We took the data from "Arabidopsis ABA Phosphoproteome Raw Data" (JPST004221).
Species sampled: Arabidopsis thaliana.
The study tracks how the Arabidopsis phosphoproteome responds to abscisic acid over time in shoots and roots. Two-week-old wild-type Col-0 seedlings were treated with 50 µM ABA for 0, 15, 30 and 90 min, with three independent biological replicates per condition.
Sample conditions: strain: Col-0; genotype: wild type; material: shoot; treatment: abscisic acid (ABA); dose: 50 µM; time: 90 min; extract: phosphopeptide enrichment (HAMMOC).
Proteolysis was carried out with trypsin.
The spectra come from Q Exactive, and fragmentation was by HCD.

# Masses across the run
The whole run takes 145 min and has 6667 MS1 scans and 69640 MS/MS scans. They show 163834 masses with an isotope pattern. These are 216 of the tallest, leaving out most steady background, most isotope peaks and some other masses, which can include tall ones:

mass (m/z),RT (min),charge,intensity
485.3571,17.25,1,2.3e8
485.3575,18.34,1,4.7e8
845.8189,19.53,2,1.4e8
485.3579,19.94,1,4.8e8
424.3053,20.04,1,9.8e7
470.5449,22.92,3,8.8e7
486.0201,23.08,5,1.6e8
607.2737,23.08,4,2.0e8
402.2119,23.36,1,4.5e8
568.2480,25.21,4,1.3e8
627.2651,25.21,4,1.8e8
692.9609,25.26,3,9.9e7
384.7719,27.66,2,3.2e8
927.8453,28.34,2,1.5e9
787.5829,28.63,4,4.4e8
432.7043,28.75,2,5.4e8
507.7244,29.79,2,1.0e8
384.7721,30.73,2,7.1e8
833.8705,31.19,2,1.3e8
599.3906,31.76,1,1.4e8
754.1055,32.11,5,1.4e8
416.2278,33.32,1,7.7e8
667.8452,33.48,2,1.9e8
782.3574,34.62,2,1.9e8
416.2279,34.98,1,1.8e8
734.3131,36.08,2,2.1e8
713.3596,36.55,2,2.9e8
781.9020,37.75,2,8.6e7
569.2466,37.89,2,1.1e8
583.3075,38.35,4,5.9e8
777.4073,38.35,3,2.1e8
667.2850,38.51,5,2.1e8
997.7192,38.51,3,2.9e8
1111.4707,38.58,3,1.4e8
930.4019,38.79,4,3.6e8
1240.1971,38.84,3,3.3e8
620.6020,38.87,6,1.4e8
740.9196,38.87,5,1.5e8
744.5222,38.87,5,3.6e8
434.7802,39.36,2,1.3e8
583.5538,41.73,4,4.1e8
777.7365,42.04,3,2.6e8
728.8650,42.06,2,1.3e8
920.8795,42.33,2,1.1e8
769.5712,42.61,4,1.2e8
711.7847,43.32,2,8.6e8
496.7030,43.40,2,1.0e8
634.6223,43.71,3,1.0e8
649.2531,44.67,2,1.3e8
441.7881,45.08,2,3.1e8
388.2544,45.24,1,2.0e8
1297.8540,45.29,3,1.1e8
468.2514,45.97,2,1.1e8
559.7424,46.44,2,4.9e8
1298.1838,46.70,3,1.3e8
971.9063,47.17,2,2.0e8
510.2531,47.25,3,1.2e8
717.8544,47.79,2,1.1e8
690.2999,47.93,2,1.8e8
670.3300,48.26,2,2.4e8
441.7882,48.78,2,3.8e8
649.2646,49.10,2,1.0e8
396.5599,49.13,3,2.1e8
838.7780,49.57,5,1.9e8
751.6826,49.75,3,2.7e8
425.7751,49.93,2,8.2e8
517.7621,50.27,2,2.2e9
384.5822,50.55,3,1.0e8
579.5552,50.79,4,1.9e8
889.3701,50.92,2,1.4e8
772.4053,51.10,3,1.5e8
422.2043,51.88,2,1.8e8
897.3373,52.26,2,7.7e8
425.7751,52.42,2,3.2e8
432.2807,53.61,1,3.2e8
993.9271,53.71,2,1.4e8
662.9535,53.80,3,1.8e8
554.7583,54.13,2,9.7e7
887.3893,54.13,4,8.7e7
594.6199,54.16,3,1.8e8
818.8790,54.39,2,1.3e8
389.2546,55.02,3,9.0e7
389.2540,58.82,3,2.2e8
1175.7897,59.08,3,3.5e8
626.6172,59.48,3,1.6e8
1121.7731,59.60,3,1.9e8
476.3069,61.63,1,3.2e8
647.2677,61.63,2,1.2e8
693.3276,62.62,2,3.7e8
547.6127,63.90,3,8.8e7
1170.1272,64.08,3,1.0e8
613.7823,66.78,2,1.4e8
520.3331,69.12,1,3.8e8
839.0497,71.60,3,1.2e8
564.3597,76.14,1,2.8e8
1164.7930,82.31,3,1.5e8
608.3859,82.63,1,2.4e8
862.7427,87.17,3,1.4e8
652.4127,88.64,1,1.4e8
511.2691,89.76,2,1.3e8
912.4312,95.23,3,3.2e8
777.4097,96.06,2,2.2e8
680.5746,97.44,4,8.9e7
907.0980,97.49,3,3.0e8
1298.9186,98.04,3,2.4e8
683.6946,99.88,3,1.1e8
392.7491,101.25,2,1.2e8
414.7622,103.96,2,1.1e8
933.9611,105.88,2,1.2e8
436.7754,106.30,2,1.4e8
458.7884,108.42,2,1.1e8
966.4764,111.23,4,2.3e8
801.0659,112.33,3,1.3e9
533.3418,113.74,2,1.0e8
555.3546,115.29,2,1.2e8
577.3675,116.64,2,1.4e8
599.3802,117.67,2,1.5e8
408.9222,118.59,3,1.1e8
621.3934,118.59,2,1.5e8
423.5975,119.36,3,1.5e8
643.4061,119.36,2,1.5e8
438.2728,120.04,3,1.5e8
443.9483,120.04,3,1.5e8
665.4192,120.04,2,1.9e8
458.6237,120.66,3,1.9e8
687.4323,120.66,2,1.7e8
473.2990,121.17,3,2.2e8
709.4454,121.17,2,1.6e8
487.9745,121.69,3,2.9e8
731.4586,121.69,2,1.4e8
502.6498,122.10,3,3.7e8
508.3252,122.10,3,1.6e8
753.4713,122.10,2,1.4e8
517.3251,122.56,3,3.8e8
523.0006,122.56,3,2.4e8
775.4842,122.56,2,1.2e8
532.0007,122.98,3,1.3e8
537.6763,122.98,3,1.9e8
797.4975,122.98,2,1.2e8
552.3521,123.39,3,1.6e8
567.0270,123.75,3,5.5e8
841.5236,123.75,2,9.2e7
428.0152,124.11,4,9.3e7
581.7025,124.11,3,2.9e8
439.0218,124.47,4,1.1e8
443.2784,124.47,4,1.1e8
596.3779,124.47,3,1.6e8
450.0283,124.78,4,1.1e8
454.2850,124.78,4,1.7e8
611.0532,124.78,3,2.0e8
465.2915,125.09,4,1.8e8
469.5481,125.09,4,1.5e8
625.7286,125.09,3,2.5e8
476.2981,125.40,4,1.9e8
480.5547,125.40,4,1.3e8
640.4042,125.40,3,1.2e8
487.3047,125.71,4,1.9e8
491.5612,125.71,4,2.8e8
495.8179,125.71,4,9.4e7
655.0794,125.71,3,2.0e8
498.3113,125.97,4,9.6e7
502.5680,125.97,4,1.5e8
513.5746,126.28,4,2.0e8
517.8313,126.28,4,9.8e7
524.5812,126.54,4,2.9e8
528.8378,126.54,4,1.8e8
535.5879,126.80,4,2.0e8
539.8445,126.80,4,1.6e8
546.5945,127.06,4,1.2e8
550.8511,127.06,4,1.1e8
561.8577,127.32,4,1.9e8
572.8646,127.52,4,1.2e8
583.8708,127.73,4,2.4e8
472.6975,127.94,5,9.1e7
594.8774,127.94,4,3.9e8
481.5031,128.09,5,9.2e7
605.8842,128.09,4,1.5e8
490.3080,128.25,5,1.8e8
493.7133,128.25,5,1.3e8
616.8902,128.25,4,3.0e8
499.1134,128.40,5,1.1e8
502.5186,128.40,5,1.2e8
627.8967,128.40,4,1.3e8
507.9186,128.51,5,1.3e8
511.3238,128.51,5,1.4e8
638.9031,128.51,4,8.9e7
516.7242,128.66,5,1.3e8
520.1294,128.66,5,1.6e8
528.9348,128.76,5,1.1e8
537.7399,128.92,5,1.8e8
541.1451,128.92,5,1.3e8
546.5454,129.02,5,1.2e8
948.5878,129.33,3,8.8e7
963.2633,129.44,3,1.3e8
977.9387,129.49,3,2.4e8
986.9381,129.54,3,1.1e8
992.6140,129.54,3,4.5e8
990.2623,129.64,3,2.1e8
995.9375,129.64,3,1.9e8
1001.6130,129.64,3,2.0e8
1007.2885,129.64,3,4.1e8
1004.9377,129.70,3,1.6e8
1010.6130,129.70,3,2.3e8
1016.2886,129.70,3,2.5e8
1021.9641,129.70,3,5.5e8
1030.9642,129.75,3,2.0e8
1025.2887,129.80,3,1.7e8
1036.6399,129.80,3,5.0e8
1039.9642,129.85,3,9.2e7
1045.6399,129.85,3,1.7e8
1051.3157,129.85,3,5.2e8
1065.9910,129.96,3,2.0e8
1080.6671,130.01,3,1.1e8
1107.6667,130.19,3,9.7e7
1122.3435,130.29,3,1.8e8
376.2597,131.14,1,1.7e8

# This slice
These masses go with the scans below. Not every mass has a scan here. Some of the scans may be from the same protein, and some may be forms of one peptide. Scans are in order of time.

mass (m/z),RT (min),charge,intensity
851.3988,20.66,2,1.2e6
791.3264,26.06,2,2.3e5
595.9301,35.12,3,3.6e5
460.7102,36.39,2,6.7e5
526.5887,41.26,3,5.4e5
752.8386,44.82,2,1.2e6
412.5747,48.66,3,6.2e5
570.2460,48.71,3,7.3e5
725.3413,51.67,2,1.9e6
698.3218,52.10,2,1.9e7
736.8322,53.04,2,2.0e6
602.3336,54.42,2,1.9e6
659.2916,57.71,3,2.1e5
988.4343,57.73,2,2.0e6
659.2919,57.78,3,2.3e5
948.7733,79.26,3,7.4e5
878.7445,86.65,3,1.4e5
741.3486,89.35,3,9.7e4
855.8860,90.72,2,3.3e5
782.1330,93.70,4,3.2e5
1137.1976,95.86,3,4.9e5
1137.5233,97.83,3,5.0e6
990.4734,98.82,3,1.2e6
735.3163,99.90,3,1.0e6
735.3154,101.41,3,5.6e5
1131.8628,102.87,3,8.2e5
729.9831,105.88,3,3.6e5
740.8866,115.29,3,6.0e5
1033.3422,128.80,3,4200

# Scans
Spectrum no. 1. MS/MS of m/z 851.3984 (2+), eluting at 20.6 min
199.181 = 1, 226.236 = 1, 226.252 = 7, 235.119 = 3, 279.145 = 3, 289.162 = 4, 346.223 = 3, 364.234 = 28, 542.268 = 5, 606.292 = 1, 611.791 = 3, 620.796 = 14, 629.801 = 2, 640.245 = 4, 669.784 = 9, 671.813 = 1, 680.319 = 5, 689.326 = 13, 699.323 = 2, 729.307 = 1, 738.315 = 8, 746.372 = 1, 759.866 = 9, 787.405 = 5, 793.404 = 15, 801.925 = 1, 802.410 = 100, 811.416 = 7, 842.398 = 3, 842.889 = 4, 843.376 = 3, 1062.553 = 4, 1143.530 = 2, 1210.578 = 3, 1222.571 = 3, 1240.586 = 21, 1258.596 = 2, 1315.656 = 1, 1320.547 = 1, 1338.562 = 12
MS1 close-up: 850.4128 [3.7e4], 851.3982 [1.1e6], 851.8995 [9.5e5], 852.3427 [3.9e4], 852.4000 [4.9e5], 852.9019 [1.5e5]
Match: IIHPGQC[+57.0215]QKPSS[+79.9663]GGR
ID confidence: tentative
Lower-ranked matches: IIHPGQC[+57.0215]QKPS[+79.9663]SGGR [speculative]
These differ only in where the modification sits.
Ion assignments under the best match: a2 (199.181) | int. HP (235.119) | y3 (289.162) | b3-H2O (346.223) | b3 (364.234) | y6-H3PO4 (542.268) | y12-H3PO4++ (620.796) | y6 (640.245) | y12++ (669.784) | y13-H3PO4++ (689.326) | int. PGQC[+57.0215]QK (699.323) | y13-H2O++ (729.307) | y13++ (738.315) | precursor-H3PO4++ (802.410) | precursor-H2O++ (842.398) | precursor-NH3++ (842.889) | b9 (1062.553) | y11-H3PO4 (1143.530) | y12-H3PO4 (1240.586) | b12-H3PO4 (1315.656) | y12-H2O (1320.547) | y12 (1338.562)

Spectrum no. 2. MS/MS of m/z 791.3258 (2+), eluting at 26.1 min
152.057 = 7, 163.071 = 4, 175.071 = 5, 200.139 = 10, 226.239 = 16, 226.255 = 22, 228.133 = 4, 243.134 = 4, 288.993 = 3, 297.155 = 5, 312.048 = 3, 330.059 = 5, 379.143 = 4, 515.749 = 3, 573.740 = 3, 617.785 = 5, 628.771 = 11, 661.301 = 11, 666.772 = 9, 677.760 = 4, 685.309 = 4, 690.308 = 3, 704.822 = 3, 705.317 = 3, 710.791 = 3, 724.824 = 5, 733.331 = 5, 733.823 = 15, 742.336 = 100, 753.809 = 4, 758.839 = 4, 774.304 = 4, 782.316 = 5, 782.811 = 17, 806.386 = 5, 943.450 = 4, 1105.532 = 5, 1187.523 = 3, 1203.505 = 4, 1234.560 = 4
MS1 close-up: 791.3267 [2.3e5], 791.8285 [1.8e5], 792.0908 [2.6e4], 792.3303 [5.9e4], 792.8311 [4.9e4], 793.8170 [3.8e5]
Match: NLS[+79.9663]EDHGKEIESSG
ID confidence: firm
Ion assignments: y2 (163.071) | int. SS (175.071) | a2 (200.139) | b2 (228.133) | int. EI (243.134) | b3-H3PO4 (297.155) | y4 (379.143) | b11-H3PO4++ (617.785) | y12-H3PO4++ (628.771) | b12-H3PO4++ (661.301) | b11++ (666.772) | y12++ (677.760) | y13-H3PO4++ (685.309) | b13-H3PO4++ (704.822) | b13-H3PO4++ isotope (705.317) | precursor-H3PO4++ (742.336) | b13++ (753.809) | precursor-H2O++ (782.316) | precursor-NH3++ (782.811) | y8 (806.386) | y9 (943.450) | b10-H3PO4 (1105.532) | y11 (1187.523) | b10 (1203.505) | b11-H3PO4 (1234.560)

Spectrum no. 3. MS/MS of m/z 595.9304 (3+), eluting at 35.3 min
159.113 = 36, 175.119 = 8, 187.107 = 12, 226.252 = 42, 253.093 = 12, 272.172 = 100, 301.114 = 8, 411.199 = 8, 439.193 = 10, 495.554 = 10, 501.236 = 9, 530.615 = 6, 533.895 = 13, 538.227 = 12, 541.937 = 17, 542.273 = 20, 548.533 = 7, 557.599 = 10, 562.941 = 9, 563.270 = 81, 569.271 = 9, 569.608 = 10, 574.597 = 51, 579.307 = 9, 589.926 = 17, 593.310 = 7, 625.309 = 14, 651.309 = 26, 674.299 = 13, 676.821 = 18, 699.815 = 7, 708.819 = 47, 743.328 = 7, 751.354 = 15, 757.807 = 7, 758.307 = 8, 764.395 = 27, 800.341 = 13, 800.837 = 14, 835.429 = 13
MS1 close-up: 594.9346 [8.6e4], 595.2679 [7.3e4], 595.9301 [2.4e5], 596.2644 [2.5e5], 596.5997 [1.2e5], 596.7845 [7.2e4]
Match: SVDHSLFSGGGRM[+15.9949]S[+79.9663]PR
ID confidence: fair
Lower-ranked matches: SVDHS[+79.9663]LFSGGGRM[+15.9949]SPR [speculative]
These differ only in where the modification sits.
Ion assignments under the best match: a2 (159.113) | y1 (175.119) | b2 (187.107) | int. DH (253.093) | y2 (272.172) | a4 (411.199) | b4 (439.193) | y13+++ (495.554) | y14+++ (533.895) | precursor-H3PO4+++ (563.270) | precursor-CH4SO+++ (574.597) | precursor-H2O+++ (589.926) | y12-H3PO4++ (625.309) | b14-H3PO4++ (708.819) | y14-H3PO4++ (751.354) | b14++ (757.807) | b14++ isotope (758.307) | y14++ (800.341) | y14++ isotope (800.837)

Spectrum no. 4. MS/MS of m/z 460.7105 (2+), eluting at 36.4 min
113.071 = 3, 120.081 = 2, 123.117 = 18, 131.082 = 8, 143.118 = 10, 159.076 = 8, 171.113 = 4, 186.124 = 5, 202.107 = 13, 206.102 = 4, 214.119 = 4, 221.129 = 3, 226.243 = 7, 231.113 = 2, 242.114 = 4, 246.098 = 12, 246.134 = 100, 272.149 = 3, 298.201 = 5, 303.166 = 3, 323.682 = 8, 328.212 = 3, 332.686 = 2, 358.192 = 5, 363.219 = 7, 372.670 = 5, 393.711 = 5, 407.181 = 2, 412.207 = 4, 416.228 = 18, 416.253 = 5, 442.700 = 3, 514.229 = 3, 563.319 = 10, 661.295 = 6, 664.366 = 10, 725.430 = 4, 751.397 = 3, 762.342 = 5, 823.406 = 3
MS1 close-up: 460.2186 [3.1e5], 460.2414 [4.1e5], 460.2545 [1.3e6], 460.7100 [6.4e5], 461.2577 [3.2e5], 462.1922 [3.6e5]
Match: ASTFLSS[+79.9663]K
ID confidence: fair
Lower-ranked matches: ASTFLS[+79.9663]SK [speculative]
These differ only in where the modification sits.
Ion assignments under the best match: F immonium (120.081) | a2 (131.082) | b2 (159.076) | b3-H2O (242.114) | y3-H3PO4 (303.166) | y6-H3PO4++ (332.686) | y6-H2O++ (372.670) | y4-H3PO4 (416.253) | y4 (514.229) | y5-H3PO4 (563.319) | y5 (661.295) | y6-H3PO4 (664.366) | y7-H3PO4 (751.397) | y6 (762.342)

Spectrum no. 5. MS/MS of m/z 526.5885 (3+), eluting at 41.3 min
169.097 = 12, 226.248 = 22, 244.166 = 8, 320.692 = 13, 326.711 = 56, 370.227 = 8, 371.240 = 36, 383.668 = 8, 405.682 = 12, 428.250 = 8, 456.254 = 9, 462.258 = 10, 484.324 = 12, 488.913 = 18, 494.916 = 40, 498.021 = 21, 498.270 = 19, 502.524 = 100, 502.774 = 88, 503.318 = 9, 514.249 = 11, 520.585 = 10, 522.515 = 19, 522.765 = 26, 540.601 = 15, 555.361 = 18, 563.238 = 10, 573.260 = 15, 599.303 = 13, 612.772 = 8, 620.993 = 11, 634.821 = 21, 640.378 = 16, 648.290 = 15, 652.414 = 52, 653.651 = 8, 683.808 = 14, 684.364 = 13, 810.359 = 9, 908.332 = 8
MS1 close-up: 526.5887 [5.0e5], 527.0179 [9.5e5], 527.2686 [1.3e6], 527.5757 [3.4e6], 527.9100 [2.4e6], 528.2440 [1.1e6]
Match: KQC[+57.0215]TS[+79.9663]PGSPAIPVR
ID confidence: fair
Lower-ranked matches: KQC[+57.0215]T[+79.9663]SPGSPAIPVR [speculative]
These differ only in where the modification sits.
Ion assignments under the best match: y6++ (326.711) | y7++ (370.227) | y3 (371.240) | y4 (484.324) | precursor-H2O+++ (520.585) | y5 (555.361) | y6 (652.414) | b8-H2O (908.332)

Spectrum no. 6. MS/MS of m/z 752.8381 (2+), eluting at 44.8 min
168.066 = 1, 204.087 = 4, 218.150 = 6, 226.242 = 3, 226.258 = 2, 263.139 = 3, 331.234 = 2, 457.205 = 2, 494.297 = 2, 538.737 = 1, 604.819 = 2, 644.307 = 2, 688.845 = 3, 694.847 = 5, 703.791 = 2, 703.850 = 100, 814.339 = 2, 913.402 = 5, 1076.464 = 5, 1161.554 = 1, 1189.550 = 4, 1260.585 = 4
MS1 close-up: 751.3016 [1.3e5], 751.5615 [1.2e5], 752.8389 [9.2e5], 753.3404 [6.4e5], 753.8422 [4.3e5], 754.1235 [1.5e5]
Match: [+42.0106]-S[+79.9663]SSREENVYLAK
ID confidence: tentative
Lower-ranked matches: [+42.0106]-SS[+79.9663]SREENVYLAK [speculative]
These differ only in where the modification sits.
Ion assignments under the best match: y2 (218.150) | int. VY (263.139) | y3 (331.234) | b8-H3PO4++ (457.205) | y4 (494.297) | b9-H3PO4++ (538.737) | y10++ (604.819) | precursor-H3PO4++ (703.850) | b7-H3PO4 (814.339) | b8-H3PO4 (913.402) | b9-H3PO4 (1076.464) | b10-H3PO4 (1189.550) | b11-H3PO4 (1260.585)

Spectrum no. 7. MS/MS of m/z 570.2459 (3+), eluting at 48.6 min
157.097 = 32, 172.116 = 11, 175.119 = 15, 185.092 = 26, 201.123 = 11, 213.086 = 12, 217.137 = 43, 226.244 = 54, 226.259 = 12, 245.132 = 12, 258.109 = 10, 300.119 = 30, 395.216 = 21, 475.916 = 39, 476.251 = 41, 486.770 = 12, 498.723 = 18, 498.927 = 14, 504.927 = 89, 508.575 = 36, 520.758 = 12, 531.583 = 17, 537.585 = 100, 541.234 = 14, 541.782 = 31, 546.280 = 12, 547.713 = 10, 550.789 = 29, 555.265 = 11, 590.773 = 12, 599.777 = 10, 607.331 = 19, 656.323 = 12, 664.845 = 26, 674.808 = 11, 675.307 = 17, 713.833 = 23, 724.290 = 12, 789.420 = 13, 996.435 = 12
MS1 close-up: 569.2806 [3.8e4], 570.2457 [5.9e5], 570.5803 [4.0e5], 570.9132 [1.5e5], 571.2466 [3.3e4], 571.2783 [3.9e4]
Match: SPDLES[+79.9663]IGS[+79.9663]GTTTKR
ID confidence: tentative
Lower-ranked matches: SPDLES[+79.9663]IGSGTT[+79.9663]TKR [speculative]; SPDLES[+79.9663]IGSGT[+79.9663]TTKR [speculative]; SPDLES[+79.9663]IGSGTTT[+79.9663]KR [speculative]
These differ only in where the modification sits.
Ion assignments under the best match: a2 (157.097) | y1 (175.119) | b2 (185.092) | b3 (300.119) | y8-H3PO4++ (395.216) | precursor-H3PO4+++ (537.585) | y14+++ (541.234) | y11-H3PO4++ (599.777) | y12-H3PO4++ (656.323) | y13-H3PO4++ (713.833) | y8-H3PO4 (789.420)

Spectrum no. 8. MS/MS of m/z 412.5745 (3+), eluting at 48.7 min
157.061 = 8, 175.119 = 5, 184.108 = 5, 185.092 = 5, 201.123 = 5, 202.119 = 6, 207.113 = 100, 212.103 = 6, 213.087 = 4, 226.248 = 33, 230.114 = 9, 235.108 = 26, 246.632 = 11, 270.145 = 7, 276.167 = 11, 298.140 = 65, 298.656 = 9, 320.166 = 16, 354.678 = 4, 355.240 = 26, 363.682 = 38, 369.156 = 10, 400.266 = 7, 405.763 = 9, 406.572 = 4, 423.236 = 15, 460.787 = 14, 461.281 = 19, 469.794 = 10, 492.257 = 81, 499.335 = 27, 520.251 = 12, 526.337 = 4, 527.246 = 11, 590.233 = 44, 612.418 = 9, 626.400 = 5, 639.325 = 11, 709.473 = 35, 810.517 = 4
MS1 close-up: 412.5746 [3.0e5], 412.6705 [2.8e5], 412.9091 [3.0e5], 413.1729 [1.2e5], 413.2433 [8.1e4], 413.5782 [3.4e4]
Match: not identified

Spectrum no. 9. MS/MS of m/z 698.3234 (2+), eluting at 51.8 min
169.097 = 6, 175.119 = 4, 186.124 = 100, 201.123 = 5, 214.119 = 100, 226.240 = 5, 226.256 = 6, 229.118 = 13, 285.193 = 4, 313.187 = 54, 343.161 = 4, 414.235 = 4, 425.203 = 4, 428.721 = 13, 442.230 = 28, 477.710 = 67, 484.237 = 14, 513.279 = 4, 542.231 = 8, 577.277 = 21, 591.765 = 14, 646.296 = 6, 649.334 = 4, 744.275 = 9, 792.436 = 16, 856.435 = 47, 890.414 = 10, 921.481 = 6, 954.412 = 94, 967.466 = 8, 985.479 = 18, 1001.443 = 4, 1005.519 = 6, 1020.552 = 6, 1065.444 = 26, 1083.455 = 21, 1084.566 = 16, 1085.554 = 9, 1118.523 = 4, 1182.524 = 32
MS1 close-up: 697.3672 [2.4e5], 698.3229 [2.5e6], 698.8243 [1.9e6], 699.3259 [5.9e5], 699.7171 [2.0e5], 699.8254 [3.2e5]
Match: NVVEPIS[+79.9663]PM[+15.9949]SAR
ID confidence: firm
Ion assignments: y1 (175.119) | a2 (186.124) | int. VE-CO (201.123) | b2 (214.119) | int. VE (229.118) | a3 (285.193) | b3 (313.187) | a4 (414.235) | b4-NH3 (425.203) | y8-H3PO4++ (428.721) | b4 (442.230) | y8++ (477.710) | y5-CH4SO (513.279) | y9++ (542.231) | y5 (577.277) | y10++ (591.765) | y6-H3PO4 (646.296) | precursor-H3PO4++ (649.334) | y6 (744.275) | y8-H3PO4 (856.435) | y8-CH4SO (890.414) | y8 (954.412) | y9-H3PO4 (985.479) | y9-H2O (1065.444) | y9 (1083.455) | y10-CH4SO (1118.523) | y10 (1182.524)

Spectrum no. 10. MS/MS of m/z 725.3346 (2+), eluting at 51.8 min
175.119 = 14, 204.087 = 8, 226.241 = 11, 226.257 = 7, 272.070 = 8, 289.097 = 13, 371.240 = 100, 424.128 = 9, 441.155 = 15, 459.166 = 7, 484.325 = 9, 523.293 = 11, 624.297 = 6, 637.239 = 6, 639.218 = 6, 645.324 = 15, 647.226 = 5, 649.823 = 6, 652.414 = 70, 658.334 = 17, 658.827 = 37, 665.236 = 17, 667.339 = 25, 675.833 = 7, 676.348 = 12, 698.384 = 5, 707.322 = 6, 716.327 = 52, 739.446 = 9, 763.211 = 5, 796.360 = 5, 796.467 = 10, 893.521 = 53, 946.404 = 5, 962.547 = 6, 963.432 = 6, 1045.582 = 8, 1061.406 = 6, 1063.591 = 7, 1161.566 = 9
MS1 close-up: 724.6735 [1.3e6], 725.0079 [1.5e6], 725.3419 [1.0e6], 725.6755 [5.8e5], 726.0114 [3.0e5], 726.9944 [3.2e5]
Match: QC[+57.0215]TS[+79.9663]PGSPAIPVR
ID confidence: good
Ion assignments: y1 (175.119) | b2-NH3 (272.070) | b2 (289.097) | y3 (371.240) | b4-H3PO4 (459.166) | y4 (484.325) | y6 (652.414) | precursor-H3PO4++ (676.348) | precursor-H2O++ (716.327) | y7 (739.446) | y8 (796.467) | y9 (893.521) | y10-H3PO4 (962.547) | b10-H2O (1061.406) | y11-H3PO4 (1063.591) | y11 (1161.566)

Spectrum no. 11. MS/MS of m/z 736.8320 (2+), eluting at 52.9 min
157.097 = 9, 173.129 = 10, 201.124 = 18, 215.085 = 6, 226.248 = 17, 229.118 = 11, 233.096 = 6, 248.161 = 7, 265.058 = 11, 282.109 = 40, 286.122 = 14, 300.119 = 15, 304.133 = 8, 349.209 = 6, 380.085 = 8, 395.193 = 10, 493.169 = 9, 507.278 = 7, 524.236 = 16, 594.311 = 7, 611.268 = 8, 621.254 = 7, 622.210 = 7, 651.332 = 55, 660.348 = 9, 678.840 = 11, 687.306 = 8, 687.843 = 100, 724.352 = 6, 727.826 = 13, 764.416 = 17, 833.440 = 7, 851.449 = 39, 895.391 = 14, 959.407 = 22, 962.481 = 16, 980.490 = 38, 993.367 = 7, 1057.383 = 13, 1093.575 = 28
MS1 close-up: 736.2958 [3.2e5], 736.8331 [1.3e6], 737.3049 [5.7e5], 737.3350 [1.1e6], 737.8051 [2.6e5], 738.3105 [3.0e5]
Match: S[+79.9663]PDLESIGSGTTTK
ID confidence: firm
Ion assignments: int. SI-CO (173.129) | int. SI (201.124) | int. DL (229.118) | y2 (248.161) | b2 (265.058) | b3-H3PO4 (282.109) | y3 (349.209) | b3 (380.085) | b4-H3PO4 (395.193) | b4 (493.169) | y5 (507.278) | b5-H3PO4 (524.236) | y6 (594.311) | b6-H3PO4 (611.268) | b5 (622.210) | y7 (651.332) | precursor-H3PO4++ (687.843) | b7-H3PO4 (724.352) | precursor-H2O++ (727.826) | y8 (764.416) | y9-H2O (833.440) | y9 (851.449) | y10-H2O (962.481) | y10 (980.490) | y11 (1093.575)

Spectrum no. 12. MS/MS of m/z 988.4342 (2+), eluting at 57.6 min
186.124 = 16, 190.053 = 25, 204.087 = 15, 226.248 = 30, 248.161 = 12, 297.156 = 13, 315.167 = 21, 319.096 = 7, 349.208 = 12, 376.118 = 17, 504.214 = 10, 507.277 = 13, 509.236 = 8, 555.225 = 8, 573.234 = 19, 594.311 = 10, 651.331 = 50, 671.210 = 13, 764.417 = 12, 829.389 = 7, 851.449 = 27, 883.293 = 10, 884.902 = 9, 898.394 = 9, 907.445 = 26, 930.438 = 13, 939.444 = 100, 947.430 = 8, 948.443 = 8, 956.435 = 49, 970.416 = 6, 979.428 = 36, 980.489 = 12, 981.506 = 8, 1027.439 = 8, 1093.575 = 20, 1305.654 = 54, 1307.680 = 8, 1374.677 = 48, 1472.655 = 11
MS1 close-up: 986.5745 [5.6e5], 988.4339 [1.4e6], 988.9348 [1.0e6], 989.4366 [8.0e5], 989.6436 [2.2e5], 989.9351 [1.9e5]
Relative to scan 11, the neutral mass is about 503.20 Da heavier. Shared peaks include scan 11's y3, y5, y6, y7, y8, y9, y10 and y11. Moved by the same mass: scan 11's b3 to 883.293 (b7 here).
Match: [+42.0106]-M[+15.9949]EGKS[+79.9663]PDLESIGSGTTTK
ID confidence: firm
Ion assignments: int. GK (186.124) | b1 (190.053) | y2 (248.161) | int. EGK-H2O (297.156) | int. EGK (315.167) | b2 (319.096) | y3 (349.208) | b3 (376.118) | b4 (504.214) | y5 (507.277) | b5-H3PO4 (573.234) | y6 (594.311) | y7 (651.331) | b5 (671.210) | y8 (764.417) | y16++ (829.389) | y9 (851.449) | b7 (883.293) | y17-H2O++ (884.902) | b8-H3PO4 (898.394) | precursor-H3PO4++ (939.444) | precursor-CH4SO++ (956.435) | precursor-H2O++ (979.428) | y10 (980.489) | b9-H3PO4 (1027.439) | y11 (1093.575) | y13 (1305.654) | y14-H3PO4 (1374.677) | y14 (1472.655)

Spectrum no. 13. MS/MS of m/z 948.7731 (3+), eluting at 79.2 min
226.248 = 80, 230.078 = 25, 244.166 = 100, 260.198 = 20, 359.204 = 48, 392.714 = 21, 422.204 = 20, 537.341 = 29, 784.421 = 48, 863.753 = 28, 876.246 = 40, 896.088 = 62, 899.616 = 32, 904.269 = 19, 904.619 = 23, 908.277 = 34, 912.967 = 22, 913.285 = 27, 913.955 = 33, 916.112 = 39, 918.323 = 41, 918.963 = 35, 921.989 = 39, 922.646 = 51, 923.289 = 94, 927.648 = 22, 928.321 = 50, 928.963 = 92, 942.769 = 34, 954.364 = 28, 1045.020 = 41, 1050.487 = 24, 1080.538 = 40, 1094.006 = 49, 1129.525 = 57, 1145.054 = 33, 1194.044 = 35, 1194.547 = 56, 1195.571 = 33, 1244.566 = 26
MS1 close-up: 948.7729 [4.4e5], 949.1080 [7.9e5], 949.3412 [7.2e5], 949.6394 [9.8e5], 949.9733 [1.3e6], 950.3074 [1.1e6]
Match: TGPTTEASC[+57.0215]SSGGFNITRPIGAVGS[+79.9663]PSR
ID confidence: tentative
Lower-ranked matches: TGPTTEASC[+57.0215]SS[+79.9663]GGFNITRPIGAVGSPSR [speculative]
These differ only in where the modification sits.
Ion assignments under the best match: y3 (359.204) | precursor-H3PO4+++ (916.112) | precursor-H2O+++ (942.769) | y21-H3PO4++ (1045.020) | y20++ (1050.487) | y22-H3PO4++ (1080.538) | y21++ (1094.006) | y22++ (1129.525) | y23-H3PO4++ (1145.054) | y23++ (1194.044) | y23++ isotope (1194.547) | y24-H3PO4++ (1195.571) | y24++ (1244.566)

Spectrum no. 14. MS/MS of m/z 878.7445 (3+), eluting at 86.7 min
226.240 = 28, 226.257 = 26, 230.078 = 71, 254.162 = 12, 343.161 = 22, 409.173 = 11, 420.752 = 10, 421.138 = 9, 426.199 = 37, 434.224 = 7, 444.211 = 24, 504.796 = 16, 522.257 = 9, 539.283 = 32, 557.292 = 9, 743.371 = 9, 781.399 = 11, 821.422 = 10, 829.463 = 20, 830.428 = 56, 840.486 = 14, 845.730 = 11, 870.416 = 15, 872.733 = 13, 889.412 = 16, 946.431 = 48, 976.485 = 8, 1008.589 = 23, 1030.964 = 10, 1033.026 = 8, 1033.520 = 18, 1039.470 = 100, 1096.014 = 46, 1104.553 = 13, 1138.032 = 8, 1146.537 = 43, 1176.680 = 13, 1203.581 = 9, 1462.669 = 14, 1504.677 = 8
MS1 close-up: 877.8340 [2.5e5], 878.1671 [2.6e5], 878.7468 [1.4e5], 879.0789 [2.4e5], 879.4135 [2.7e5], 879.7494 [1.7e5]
Match: DNLTLWNSDINDEAGGDEIKEASK
ID confidence: good
Ion assignments: b2 (230.078) | b3 (343.161) | b4-H2O (426.199) | y4 (434.224) | b4 (444.211) | b5-H2O (539.283) | b5 (557.292) | b6 (743.371) | precursor-H2O+++ (872.733) | y17++ (889.412) | y18++ (946.431) | y19-NH3++ (1030.964) | y10 (1033.520) | y19++ (1039.470) | y20++ (1096.014) | y11 (1104.553) | y21-NH3++ (1138.032) | y21++ (1146.537) | y14 (1462.669)

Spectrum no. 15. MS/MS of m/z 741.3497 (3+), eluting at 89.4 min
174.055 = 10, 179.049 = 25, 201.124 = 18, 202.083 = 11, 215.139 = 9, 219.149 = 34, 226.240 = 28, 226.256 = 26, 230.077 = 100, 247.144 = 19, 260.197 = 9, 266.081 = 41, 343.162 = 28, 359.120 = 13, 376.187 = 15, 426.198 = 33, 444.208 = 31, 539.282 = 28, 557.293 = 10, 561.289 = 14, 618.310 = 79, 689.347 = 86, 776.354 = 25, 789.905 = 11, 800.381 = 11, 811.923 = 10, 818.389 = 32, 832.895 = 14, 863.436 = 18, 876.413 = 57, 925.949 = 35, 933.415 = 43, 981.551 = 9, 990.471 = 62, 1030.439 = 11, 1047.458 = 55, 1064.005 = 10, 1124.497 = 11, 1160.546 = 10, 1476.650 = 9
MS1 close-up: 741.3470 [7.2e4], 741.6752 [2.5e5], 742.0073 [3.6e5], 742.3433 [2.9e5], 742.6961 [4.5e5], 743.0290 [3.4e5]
Match: DNLTLWNSDINDEAGGDEIK with an M+3 precursor
ID confidence: firm
Ion assignments: a2 (202.083) | int. LT (215.139) | b2 (230.077) | y2 (260.197) | b3 (343.162) | int. NDE (359.120) | b4-H2O (426.198) | b4 (444.208) | b5-H2O (539.282) | b5 (557.293) | y5 (561.289) | y6 (618.310) | y7 (689.347) | y8-H2O (800.381) | y8 (818.389) | y9 (933.415) | y10-NH3 (1030.439) | y10 (1047.458) | y11 (1160.546) | y14 (1476.650)

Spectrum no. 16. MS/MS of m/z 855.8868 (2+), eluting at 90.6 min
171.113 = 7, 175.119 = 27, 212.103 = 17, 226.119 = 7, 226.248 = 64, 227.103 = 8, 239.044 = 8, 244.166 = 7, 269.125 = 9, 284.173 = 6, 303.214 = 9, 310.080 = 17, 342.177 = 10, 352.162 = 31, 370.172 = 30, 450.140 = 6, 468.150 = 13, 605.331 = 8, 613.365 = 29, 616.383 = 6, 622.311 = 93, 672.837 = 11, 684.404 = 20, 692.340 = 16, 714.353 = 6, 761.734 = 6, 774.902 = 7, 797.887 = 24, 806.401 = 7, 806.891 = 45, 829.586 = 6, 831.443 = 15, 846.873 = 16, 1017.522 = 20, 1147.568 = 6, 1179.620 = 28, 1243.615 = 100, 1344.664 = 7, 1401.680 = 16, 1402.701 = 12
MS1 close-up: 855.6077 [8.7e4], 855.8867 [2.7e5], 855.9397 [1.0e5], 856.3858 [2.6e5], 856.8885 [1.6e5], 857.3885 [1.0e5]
Match: S[+79.9663]AAGTPEWM[+15.9949]APEVLR
ID confidence: firm
Ion assignments: y1 (175.119) | b3-H3PO4 (212.103) | int. PE (227.103) | b2 (239.044) | b4-H3PO4 (269.125) | b3 (310.080) | b5-H3PO4 (370.172) | b5-H2O (450.140) | b5 (468.150) | y5 (613.365) | y10++ (622.311) | y11++ (672.837) | y6 (684.404) | y12-H2O++ (692.340) | precursor-H3PO4++ (806.891) | y7 (831.443) | precursor-H2O++ (846.873) | y8 (1017.522) | y10-CH4SO (1179.620) | y10 (1243.615) | y11 (1344.664) | y12 (1401.680)

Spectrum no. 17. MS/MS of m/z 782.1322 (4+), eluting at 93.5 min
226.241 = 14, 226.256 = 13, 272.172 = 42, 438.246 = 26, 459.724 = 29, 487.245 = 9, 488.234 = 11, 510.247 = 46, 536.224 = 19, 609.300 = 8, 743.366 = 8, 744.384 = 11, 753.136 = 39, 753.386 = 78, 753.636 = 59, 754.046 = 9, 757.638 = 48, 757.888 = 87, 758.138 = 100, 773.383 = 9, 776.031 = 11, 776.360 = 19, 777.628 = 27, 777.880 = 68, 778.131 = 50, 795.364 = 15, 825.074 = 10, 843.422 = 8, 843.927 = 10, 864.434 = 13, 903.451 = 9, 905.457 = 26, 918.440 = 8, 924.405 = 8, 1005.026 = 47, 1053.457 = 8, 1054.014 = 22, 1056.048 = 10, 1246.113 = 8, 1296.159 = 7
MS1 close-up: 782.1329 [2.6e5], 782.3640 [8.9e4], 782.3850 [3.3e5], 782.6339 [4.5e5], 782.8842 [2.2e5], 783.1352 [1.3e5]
Match: RVC[+57.0215]FFAHTPEELRPLYASTGSAVPS[+79.9663]PR
ID confidence: tentative
Ion assignments: y2 (272.172) | y4-H3PO4 (438.246) | b7++ (459.724) | b8++ (510.247) | y4 (536.224) | precursor-H3PO4++++ (757.638) | precursor-H3PO4++++ isotope (757.888) | precursor-H3PO4++++ 2nd isotope (758.138) | precursor-H2O++++ (777.628) | precursor-NH3++++ (777.880) | precursor-NH3++++ isotope (778.131) | b7 (918.440) | y19-H3PO4++ (1005.026) | y19++ (1054.014) | b22++ (1246.113)

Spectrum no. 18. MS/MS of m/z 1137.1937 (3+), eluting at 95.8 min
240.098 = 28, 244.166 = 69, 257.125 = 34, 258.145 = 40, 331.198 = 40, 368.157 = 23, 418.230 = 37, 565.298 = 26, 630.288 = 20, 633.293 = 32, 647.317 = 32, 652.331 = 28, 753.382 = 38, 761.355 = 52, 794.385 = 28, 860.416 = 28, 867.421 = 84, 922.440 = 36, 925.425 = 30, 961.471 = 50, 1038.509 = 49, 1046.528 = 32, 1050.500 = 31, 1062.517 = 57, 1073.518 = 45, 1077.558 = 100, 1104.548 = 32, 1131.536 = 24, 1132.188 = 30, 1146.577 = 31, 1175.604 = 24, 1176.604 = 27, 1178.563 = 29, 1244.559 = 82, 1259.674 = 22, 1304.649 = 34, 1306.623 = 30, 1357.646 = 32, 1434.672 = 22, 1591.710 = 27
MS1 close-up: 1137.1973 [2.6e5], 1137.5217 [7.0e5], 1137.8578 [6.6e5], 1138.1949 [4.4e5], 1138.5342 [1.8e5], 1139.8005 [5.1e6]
Match: SAVFNQFQQQQQQQQSM[+15.9949]LS[+79.9663]PINTSFSSPK
ID confidence: firm
Ion assignments: y2 (244.166) | int. QQ (257.125) | b3 (258.145) | y3 (331.198) | y4 (418.230) | y5 (565.298) | b6-NH3 (630.288) | b6 (647.317) | y6 (652.331) | y7 (753.382) | b7 (794.385) | y8 (867.421) | b8 (922.440) | b9 (1050.500) | y10 (1077.558) | y20-H3PO4++ (1131.536) | y11-H3PO4 (1146.577) | b10 (1178.563) | y11 (1244.559) | y12-H3PO4 (1259.674) | b11 (1306.623) | y12 (1357.646) | b12 (1434.672) | y14 (1591.710)

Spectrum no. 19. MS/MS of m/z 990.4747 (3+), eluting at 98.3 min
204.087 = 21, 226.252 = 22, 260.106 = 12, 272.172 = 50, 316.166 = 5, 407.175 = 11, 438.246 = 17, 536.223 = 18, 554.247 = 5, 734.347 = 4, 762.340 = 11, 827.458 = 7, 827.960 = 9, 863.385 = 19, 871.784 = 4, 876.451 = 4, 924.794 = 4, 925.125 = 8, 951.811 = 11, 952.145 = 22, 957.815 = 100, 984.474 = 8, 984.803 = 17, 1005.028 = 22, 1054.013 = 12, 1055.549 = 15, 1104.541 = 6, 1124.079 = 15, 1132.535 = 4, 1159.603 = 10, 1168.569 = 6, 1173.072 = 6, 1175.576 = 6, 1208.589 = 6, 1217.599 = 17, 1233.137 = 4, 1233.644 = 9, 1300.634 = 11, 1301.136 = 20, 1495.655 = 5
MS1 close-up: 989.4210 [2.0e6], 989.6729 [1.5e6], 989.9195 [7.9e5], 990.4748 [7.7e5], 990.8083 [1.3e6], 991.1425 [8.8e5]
Match: VC[+57.0215]FFAHTPEELRPLYASTGSAVPS[+79.9663]PR
ID confidence: good
Ion assignments: b2 (260.106) | y2 (272.172) | b3 (407.175) | y4-H3PO4 (438.246) | y4 (536.223) | b4 (554.247) | a6 (734.347) | b6 (762.340) | y16-H3PO4++ (827.458) | y16-H3PO4++ isotope (827.960) | b7 (863.385) | y16++ (876.451) | precursor-H3PO4+++ (957.815) | precursor-H2O+++ (984.474) | precursor-NH3+++ (984.803) | y19-H3PO4++ (1005.028) | y19++ (1054.013) | y20-H3PO4++ (1055.549) | y20++ (1104.541) | y21-H3PO4++ (1124.079) | b20++ (1132.535) | y22-H3PO4++ (1159.603) | y21++ (1173.072) | y22++ (1208.589) | b22++ (1217.599) | y23-H3PO4++ (1233.137) | y23-H3PO4++ isotope (1233.644) | b24-H3PO4++ (1300.634) | b24-H3PO4++ isotope (1301.136)

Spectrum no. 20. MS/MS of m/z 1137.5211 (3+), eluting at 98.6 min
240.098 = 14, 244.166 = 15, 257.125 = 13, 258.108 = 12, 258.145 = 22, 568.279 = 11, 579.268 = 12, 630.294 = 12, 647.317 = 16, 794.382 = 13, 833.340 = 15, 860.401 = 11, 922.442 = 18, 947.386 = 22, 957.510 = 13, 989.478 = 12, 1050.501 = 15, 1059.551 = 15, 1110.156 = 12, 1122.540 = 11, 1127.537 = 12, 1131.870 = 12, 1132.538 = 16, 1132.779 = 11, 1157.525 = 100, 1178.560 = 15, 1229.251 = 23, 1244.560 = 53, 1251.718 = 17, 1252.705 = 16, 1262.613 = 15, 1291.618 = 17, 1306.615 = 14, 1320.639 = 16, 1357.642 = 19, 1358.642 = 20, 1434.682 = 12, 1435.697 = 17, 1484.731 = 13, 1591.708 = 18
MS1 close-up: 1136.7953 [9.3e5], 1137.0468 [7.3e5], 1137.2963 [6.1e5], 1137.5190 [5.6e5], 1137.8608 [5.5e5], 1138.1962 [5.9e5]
Match: SAVFNQFQQQQQQQQSM[+15.9949]LSPINTSFSS[+79.9663]PK with an M+1 precursor
ID confidence: fair
Lower-ranked matches: SAVFNQFQQQQQQQQSM[+15.9949]LSPINTSFS[+79.9663]SPK with an M+1 precursor [speculative]; SAVFNQFQQQQQQQQSM[+15.9949]LSPINTS[+79.9663]FSSPK with an M+1 precursor [speculative]
These differ only in where the modification sits.
Ion assignments under the best match: y2 (244.166) | int. QQ (257.125) | b3 (258.145) | y10++ (579.268) | b6-NH3 (630.294) | b6 (647.317) | b7 (794.382) | y7 (833.340) | b8 (922.442) | y8 (947.386) | b9 (1050.501) | y10-H3PO4 (1059.551) | y10 (1157.525) | b10 (1178.560) | y11 (1244.560) | b11 (1306.615) | y12 (1357.642) | y12 isotope (1358.642) | b12 (1434.682) | b12 isotope (1435.697) | y14 (1591.708)

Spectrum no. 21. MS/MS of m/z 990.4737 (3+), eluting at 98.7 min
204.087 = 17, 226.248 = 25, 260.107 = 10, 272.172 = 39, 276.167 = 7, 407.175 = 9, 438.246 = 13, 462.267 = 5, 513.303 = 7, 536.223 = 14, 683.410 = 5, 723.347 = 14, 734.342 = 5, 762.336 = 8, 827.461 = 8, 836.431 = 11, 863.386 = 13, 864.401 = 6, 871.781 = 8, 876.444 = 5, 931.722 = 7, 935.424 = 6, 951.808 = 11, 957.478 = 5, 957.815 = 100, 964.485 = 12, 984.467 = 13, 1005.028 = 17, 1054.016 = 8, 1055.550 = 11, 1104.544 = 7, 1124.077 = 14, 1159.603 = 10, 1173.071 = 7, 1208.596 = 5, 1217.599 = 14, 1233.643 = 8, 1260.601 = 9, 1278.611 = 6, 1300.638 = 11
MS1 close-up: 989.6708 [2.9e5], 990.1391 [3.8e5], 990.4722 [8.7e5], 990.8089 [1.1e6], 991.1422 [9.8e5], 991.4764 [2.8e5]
Same precursor as scan 19 and at about the same time. The peaks in common include scan 19's b22++, y2, y4, y16++, y19++, y20++, y21++ and y22++.
Match: VC[+57.0215]FFAHTPEELRPLYASTGSAVPS[+79.9663]PR
ID confidence: good
Ion assignments: b2 (260.107) | y2 (272.172) | b3 (407.175) | y4-H3PO4 (438.246) | y4 (536.223) | a6 (734.342) | b6 (762.336) | y16-H3PO4++ (827.461) | b7 (863.386) | y16++ (876.444) | b16-H2O++ (957.478) | precursor-H3PO4+++ (957.815) | precursor-H2O+++ (984.467) | y19-H3PO4++ (1005.028) | y19++ (1054.016) | y20-H3PO4++ (1055.550) | y20++ (1104.544) | y21-H3PO4++ (1124.077) | y22-H3PO4++ (1159.603) | y21++ (1173.071) | y22++ (1208.596) | b22++ (1217.599) | b24-H3PO4++ (1300.638)

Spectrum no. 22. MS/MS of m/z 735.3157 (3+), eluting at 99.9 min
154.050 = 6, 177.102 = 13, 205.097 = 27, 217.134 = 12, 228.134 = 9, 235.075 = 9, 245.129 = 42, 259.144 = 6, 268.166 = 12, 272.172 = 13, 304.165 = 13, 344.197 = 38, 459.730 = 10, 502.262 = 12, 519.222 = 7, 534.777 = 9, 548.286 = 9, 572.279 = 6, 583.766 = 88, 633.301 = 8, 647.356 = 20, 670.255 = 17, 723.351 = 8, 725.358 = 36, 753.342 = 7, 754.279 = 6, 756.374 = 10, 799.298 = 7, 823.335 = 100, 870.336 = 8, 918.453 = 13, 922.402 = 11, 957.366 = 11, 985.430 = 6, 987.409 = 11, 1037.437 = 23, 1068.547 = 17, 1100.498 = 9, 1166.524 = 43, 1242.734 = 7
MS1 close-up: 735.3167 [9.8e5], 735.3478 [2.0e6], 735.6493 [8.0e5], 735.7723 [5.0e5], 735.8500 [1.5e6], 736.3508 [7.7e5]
Match: SM[+15.9949]PPSNLEDLFSAEGSSS[+79.9663]PR
ID confidence: tentative
Lower-ranked matches: SM[+15.9949]PPSNLEDLFSAEGSS[+79.9663]SPR [speculative]; SM[+15.9949]PPSNLEDLFSAEGS[+79.9663]SSPR [speculative]
These differ only in where the modification sits.
Ion assignments under the best match: b2 (235.075) | y2 (272.172) | y6-H3PO4 (572.279) | y6 (670.255) | y7 (799.298) | y8 (870.336) | y9 (957.366) | y18++ (985.430) | b9 (987.409) | b10 (1100.498)

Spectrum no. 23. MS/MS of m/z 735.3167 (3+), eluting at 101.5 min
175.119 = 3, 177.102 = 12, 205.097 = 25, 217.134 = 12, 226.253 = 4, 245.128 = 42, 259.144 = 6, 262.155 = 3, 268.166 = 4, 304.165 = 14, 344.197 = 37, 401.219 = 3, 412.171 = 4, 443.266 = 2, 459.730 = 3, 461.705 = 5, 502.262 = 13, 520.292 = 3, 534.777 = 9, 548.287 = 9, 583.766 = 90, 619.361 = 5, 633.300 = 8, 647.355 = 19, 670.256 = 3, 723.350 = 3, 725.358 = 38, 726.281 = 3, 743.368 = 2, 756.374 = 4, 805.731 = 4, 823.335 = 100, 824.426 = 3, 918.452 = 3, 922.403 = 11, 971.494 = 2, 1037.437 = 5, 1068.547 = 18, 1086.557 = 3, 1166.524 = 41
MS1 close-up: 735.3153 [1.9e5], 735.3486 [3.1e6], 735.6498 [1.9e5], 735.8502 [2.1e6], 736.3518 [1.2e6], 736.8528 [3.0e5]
Match: SM[+15.9949]PPSNLEDLFSAEGSSS[+79.9663]PR
ID confidence: speculative
Lower-ranked matches: SM[+15.9949]PPSNLEDLFSAEGSS[+79.9663]SPR [speculative]; SM[+15.9949]PPSNLEDLFSAEGS[+79.9663]SSPR [speculative]
These differ only in where the modification sits.
Ion assignments under the best match: y1 (175.119) | y6 (670.256)

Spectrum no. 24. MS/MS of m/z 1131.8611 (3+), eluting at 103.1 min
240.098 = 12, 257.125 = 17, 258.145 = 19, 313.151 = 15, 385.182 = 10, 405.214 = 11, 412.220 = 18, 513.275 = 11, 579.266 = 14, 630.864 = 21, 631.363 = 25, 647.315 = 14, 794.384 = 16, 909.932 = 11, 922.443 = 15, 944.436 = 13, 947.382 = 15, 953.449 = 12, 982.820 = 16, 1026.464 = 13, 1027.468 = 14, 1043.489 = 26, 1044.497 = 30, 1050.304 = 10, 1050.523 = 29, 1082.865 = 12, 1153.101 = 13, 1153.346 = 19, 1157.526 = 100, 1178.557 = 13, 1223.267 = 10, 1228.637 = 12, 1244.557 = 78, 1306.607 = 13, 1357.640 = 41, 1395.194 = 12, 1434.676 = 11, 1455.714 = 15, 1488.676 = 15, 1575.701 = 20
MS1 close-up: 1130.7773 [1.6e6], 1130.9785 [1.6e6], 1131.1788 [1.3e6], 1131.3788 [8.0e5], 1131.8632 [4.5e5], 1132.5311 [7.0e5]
Relative to scan 18, this peptide measures about 16.00 Da lighter. Shared peaks include scan 18's b6, b7, b8, b10, b11, b12, y11 and y12. Moved by the same mass: scan 18's y14 to 1575.701.
Match: SAVFNQFQQQQQQQQSMLSPINTSFSS[+79.9663]PK
ID confidence: fair
Lower-ranked matches: SAVFNQFQQQQQQQQSMLSPINTSFS[+79.9663]SPK [speculative]; SAVFNQFQQQQQQQQSMLSPINTS[+79.9663]FSSPK [speculative]
These differ only in where the modification sits.
Ion assignments under the best match: int. QQ (257.125) | b3 (258.145) | int. QQQ (385.182) | b4 (405.214) | int. SPIN (412.220) | y10++ (579.266) | b6 (647.315) | b7 (794.384) | b8 (922.443) | y8 (947.382) | y10 (1157.526) | b10 (1178.557) | y11 (1244.557) | b11 (1306.607) | y12 (1357.640) | b12 (1434.676) | y13 (1488.676) | y14 (1575.701)

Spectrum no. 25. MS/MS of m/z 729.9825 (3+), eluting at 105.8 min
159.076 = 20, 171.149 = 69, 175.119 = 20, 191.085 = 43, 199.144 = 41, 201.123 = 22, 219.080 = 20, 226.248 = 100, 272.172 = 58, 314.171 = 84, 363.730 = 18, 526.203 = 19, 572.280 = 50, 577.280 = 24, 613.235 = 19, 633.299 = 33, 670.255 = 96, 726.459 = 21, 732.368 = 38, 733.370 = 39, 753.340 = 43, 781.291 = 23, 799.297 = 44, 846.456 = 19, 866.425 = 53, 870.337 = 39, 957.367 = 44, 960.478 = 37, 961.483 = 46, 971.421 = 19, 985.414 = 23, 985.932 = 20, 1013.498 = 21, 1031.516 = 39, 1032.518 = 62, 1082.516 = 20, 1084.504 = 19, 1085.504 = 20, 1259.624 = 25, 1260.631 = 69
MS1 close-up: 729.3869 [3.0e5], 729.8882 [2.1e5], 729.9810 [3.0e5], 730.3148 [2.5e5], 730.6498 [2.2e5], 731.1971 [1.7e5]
Match: SMPPSNLEDLFSAEGSSS[+79.9663]PR
ID confidence: good
Lower-ranked matches: SMPPSNLEDLFSAEGSS[+79.9663]SPR [speculative]
These differ only in where the modification sits.
Ion assignments under the best match: y1 (175.119) | a2 (191.085) | b2 (219.080) | y2 (272.172) | y4 (526.203) | y6-H3PO4 (572.280) | y5 (613.235) | y6 (670.255) | y7-H2O (781.291) | y7 (799.297) | y8 (870.337) | y9 (957.367) | b9 (971.421) | b10 (1084.504) | b10 isotope (1085.504)

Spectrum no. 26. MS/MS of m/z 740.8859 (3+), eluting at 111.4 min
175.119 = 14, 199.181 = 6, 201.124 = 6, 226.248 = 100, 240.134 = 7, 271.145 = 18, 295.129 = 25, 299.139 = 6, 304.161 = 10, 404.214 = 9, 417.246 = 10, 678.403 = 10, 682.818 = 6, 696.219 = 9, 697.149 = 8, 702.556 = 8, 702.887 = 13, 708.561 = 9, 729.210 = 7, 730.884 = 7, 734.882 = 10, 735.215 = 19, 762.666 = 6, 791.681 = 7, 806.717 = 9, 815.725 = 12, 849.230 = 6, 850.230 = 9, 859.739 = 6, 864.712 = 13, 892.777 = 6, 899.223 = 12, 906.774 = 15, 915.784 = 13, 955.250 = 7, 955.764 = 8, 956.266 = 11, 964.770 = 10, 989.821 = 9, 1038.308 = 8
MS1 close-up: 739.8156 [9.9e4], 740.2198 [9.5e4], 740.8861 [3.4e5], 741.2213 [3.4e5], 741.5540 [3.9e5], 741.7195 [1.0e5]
Match: no reliable match

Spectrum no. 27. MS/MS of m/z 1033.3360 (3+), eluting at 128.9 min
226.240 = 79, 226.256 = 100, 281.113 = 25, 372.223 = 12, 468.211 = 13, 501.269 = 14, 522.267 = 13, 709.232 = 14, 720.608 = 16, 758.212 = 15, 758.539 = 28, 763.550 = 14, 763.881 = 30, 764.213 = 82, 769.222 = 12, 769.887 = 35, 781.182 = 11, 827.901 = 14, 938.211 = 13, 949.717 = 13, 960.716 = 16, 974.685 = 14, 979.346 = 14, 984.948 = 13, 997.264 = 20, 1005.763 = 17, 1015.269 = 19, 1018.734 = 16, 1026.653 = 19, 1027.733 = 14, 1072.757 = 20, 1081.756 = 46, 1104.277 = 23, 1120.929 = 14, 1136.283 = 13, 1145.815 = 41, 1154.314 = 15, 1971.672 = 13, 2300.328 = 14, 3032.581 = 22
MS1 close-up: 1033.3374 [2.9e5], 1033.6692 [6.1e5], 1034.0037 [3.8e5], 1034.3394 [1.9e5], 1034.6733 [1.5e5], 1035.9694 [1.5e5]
Match: no peptide assigned

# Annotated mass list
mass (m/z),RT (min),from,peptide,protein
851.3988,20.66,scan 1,IIHPGQC[+57.0215]QKPSS[+79.9663]GGR (site uncertain),Protein kinase superfamily protein (A0A654F213)
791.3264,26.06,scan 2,NLS[+79.9663]EDHGKEIESSG,Protein kinase superfamily protein (A0A654F213)
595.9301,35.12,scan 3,SVDHSLFSGGGRM[+15.9949]S[+79.9663]PR (site uncertain),At2g41900
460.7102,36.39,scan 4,ASTFLSS[+79.9663]K (site uncertain),CTR1
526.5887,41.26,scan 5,KQC[+57.0215]TS[+79.9663]PGSPAIPVR (site uncertain),Centromere protein O (A0A5S9Y3F0)
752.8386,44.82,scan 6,[+42.0106]-S[+79.9663]SSREENVYLAK (site uncertain),GRF7
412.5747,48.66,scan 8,unknown,-
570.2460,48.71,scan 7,SPDLES[+79.9663]IGS[+79.9663]GTTTKR (site uncertain),Protein kinase superfamily protein (A0A654F213)
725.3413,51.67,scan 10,QC[+57.0215]TS[+79.9663]PGSPAIPVR,Centromere protein O (A0A5S9Y3F0)
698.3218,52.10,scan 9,NVVEPIS[+79.9663]PM[+15.9949]SAR,At2g41900
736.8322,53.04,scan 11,S[+79.9663]PDLESIGSGTTTK,Protein kinase superfamily protein (A0A654F213)
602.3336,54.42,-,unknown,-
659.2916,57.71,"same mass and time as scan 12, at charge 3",[+42.0106]-M[+15.9949]EGKS[+79.9663]PDLESIGSGTTTK,Protein kinase superfamily protein (A0A654F213)
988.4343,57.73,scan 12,[+42.0106]-M[+15.9949]EGKS[+79.9663]PDLESIGSGTTTK,Protein kinase superfamily protein (A0A654F213)
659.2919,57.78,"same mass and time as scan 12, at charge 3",[+42.0106]-M[+15.9949]EGKS[+79.9663]PDLESIGSGTTTK,Protein kinase superfamily protein (A0A654F213)
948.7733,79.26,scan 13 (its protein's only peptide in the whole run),TGPTTEASC[+57.0215]SSGGFNITRPIGAVGS[+79.9663]PSR (only a guess),"DUF3741 domain-containing protein (A0A1P8B4J0), if the peptide is right (rests on one peptide)"
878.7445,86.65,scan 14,DNLTLWNSDINDEAGGDEIKEASK,GRF7
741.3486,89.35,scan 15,DNLTLWNSDINDEAGGDEIK with an M+3 precursor,GRF7
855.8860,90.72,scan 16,S[+79.9663]AAGTPEWM[+15.9949]APEVLR,CTR1
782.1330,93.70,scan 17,RVC[+57.0215]FFAHTPEELRPLYASTGSAVPS[+79.9663]PR (uncertain),"At2g41900, if the peptide is right"
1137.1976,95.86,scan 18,SAVFNQFQQQQQQQQSM[+15.9949]LS[+79.9663]PINTSFSSPK,At2g41900
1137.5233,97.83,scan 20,SAVFNQFQQQQQQQQSM[+15.9949]LSPINTSFSS[+79.9663]PK with an M+1 precursor (site uncertain),At2g41900
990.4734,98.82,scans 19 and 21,VC[+57.0215]FFAHTPEELRPLYASTGSAVPS[+79.9663]PR,At2g41900
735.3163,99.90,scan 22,SM[+15.9949]PPSNLEDLFSAEGSSS[+79.9663]PR (site uncertain),At2g41900
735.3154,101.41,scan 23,SM[+15.9949]PPSNLEDLFSAEGSSS[+79.9663]PR (only a guess),"At2g41900, if the peptide is right"
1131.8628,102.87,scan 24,SAVFNQFQQQQQQQQSMLSPINTSFSS[+79.9663]PK (site uncertain),At2g41900
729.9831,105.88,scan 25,SMPPSNLEDLFSAEGSSS[+79.9663]PR (site uncertain),At2g41900
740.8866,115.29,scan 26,unknown,-
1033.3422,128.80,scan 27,unknown,-

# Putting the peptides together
- Scans 1, 2, 7, 11 and 12: 5 peptides of Protein kinase superfamily protein (AN1_LOCUS10583, A0A654F213). These scans cover residues 1-19, 481-495 and 685-698 of its 698 residues.
- Scans 3, 9, 18, 19, 20, 21, 22, 24 and 25: 5 peptides of Zinc finger CCCH domain-containing protein 30 (At2g41900, P93755). These scans cover residues 352-377, 479-498 and 515-571 of its 716 residues. Scans 17 and 23 may belong here too.
- Scans 4 and 16: 2 peptides of Serine/threonine-protein kinase CTR1 (CTR1, Q05609). These scans cover residues 702-724 of its 821 residues.
- Scans 5 and 10: 2 peptides of Centromere protein O (C24_LOCUS21755, A0A5S9Y3F0). These scans cover residues 309-322 of its 359 residues.
- Scans 6, 14 and 15: 3 peptides of 14-3-3-like protein GF14 nu (GRF7, Q96300). These scans cover residues 2-13 and 229-252 of its 265 residues.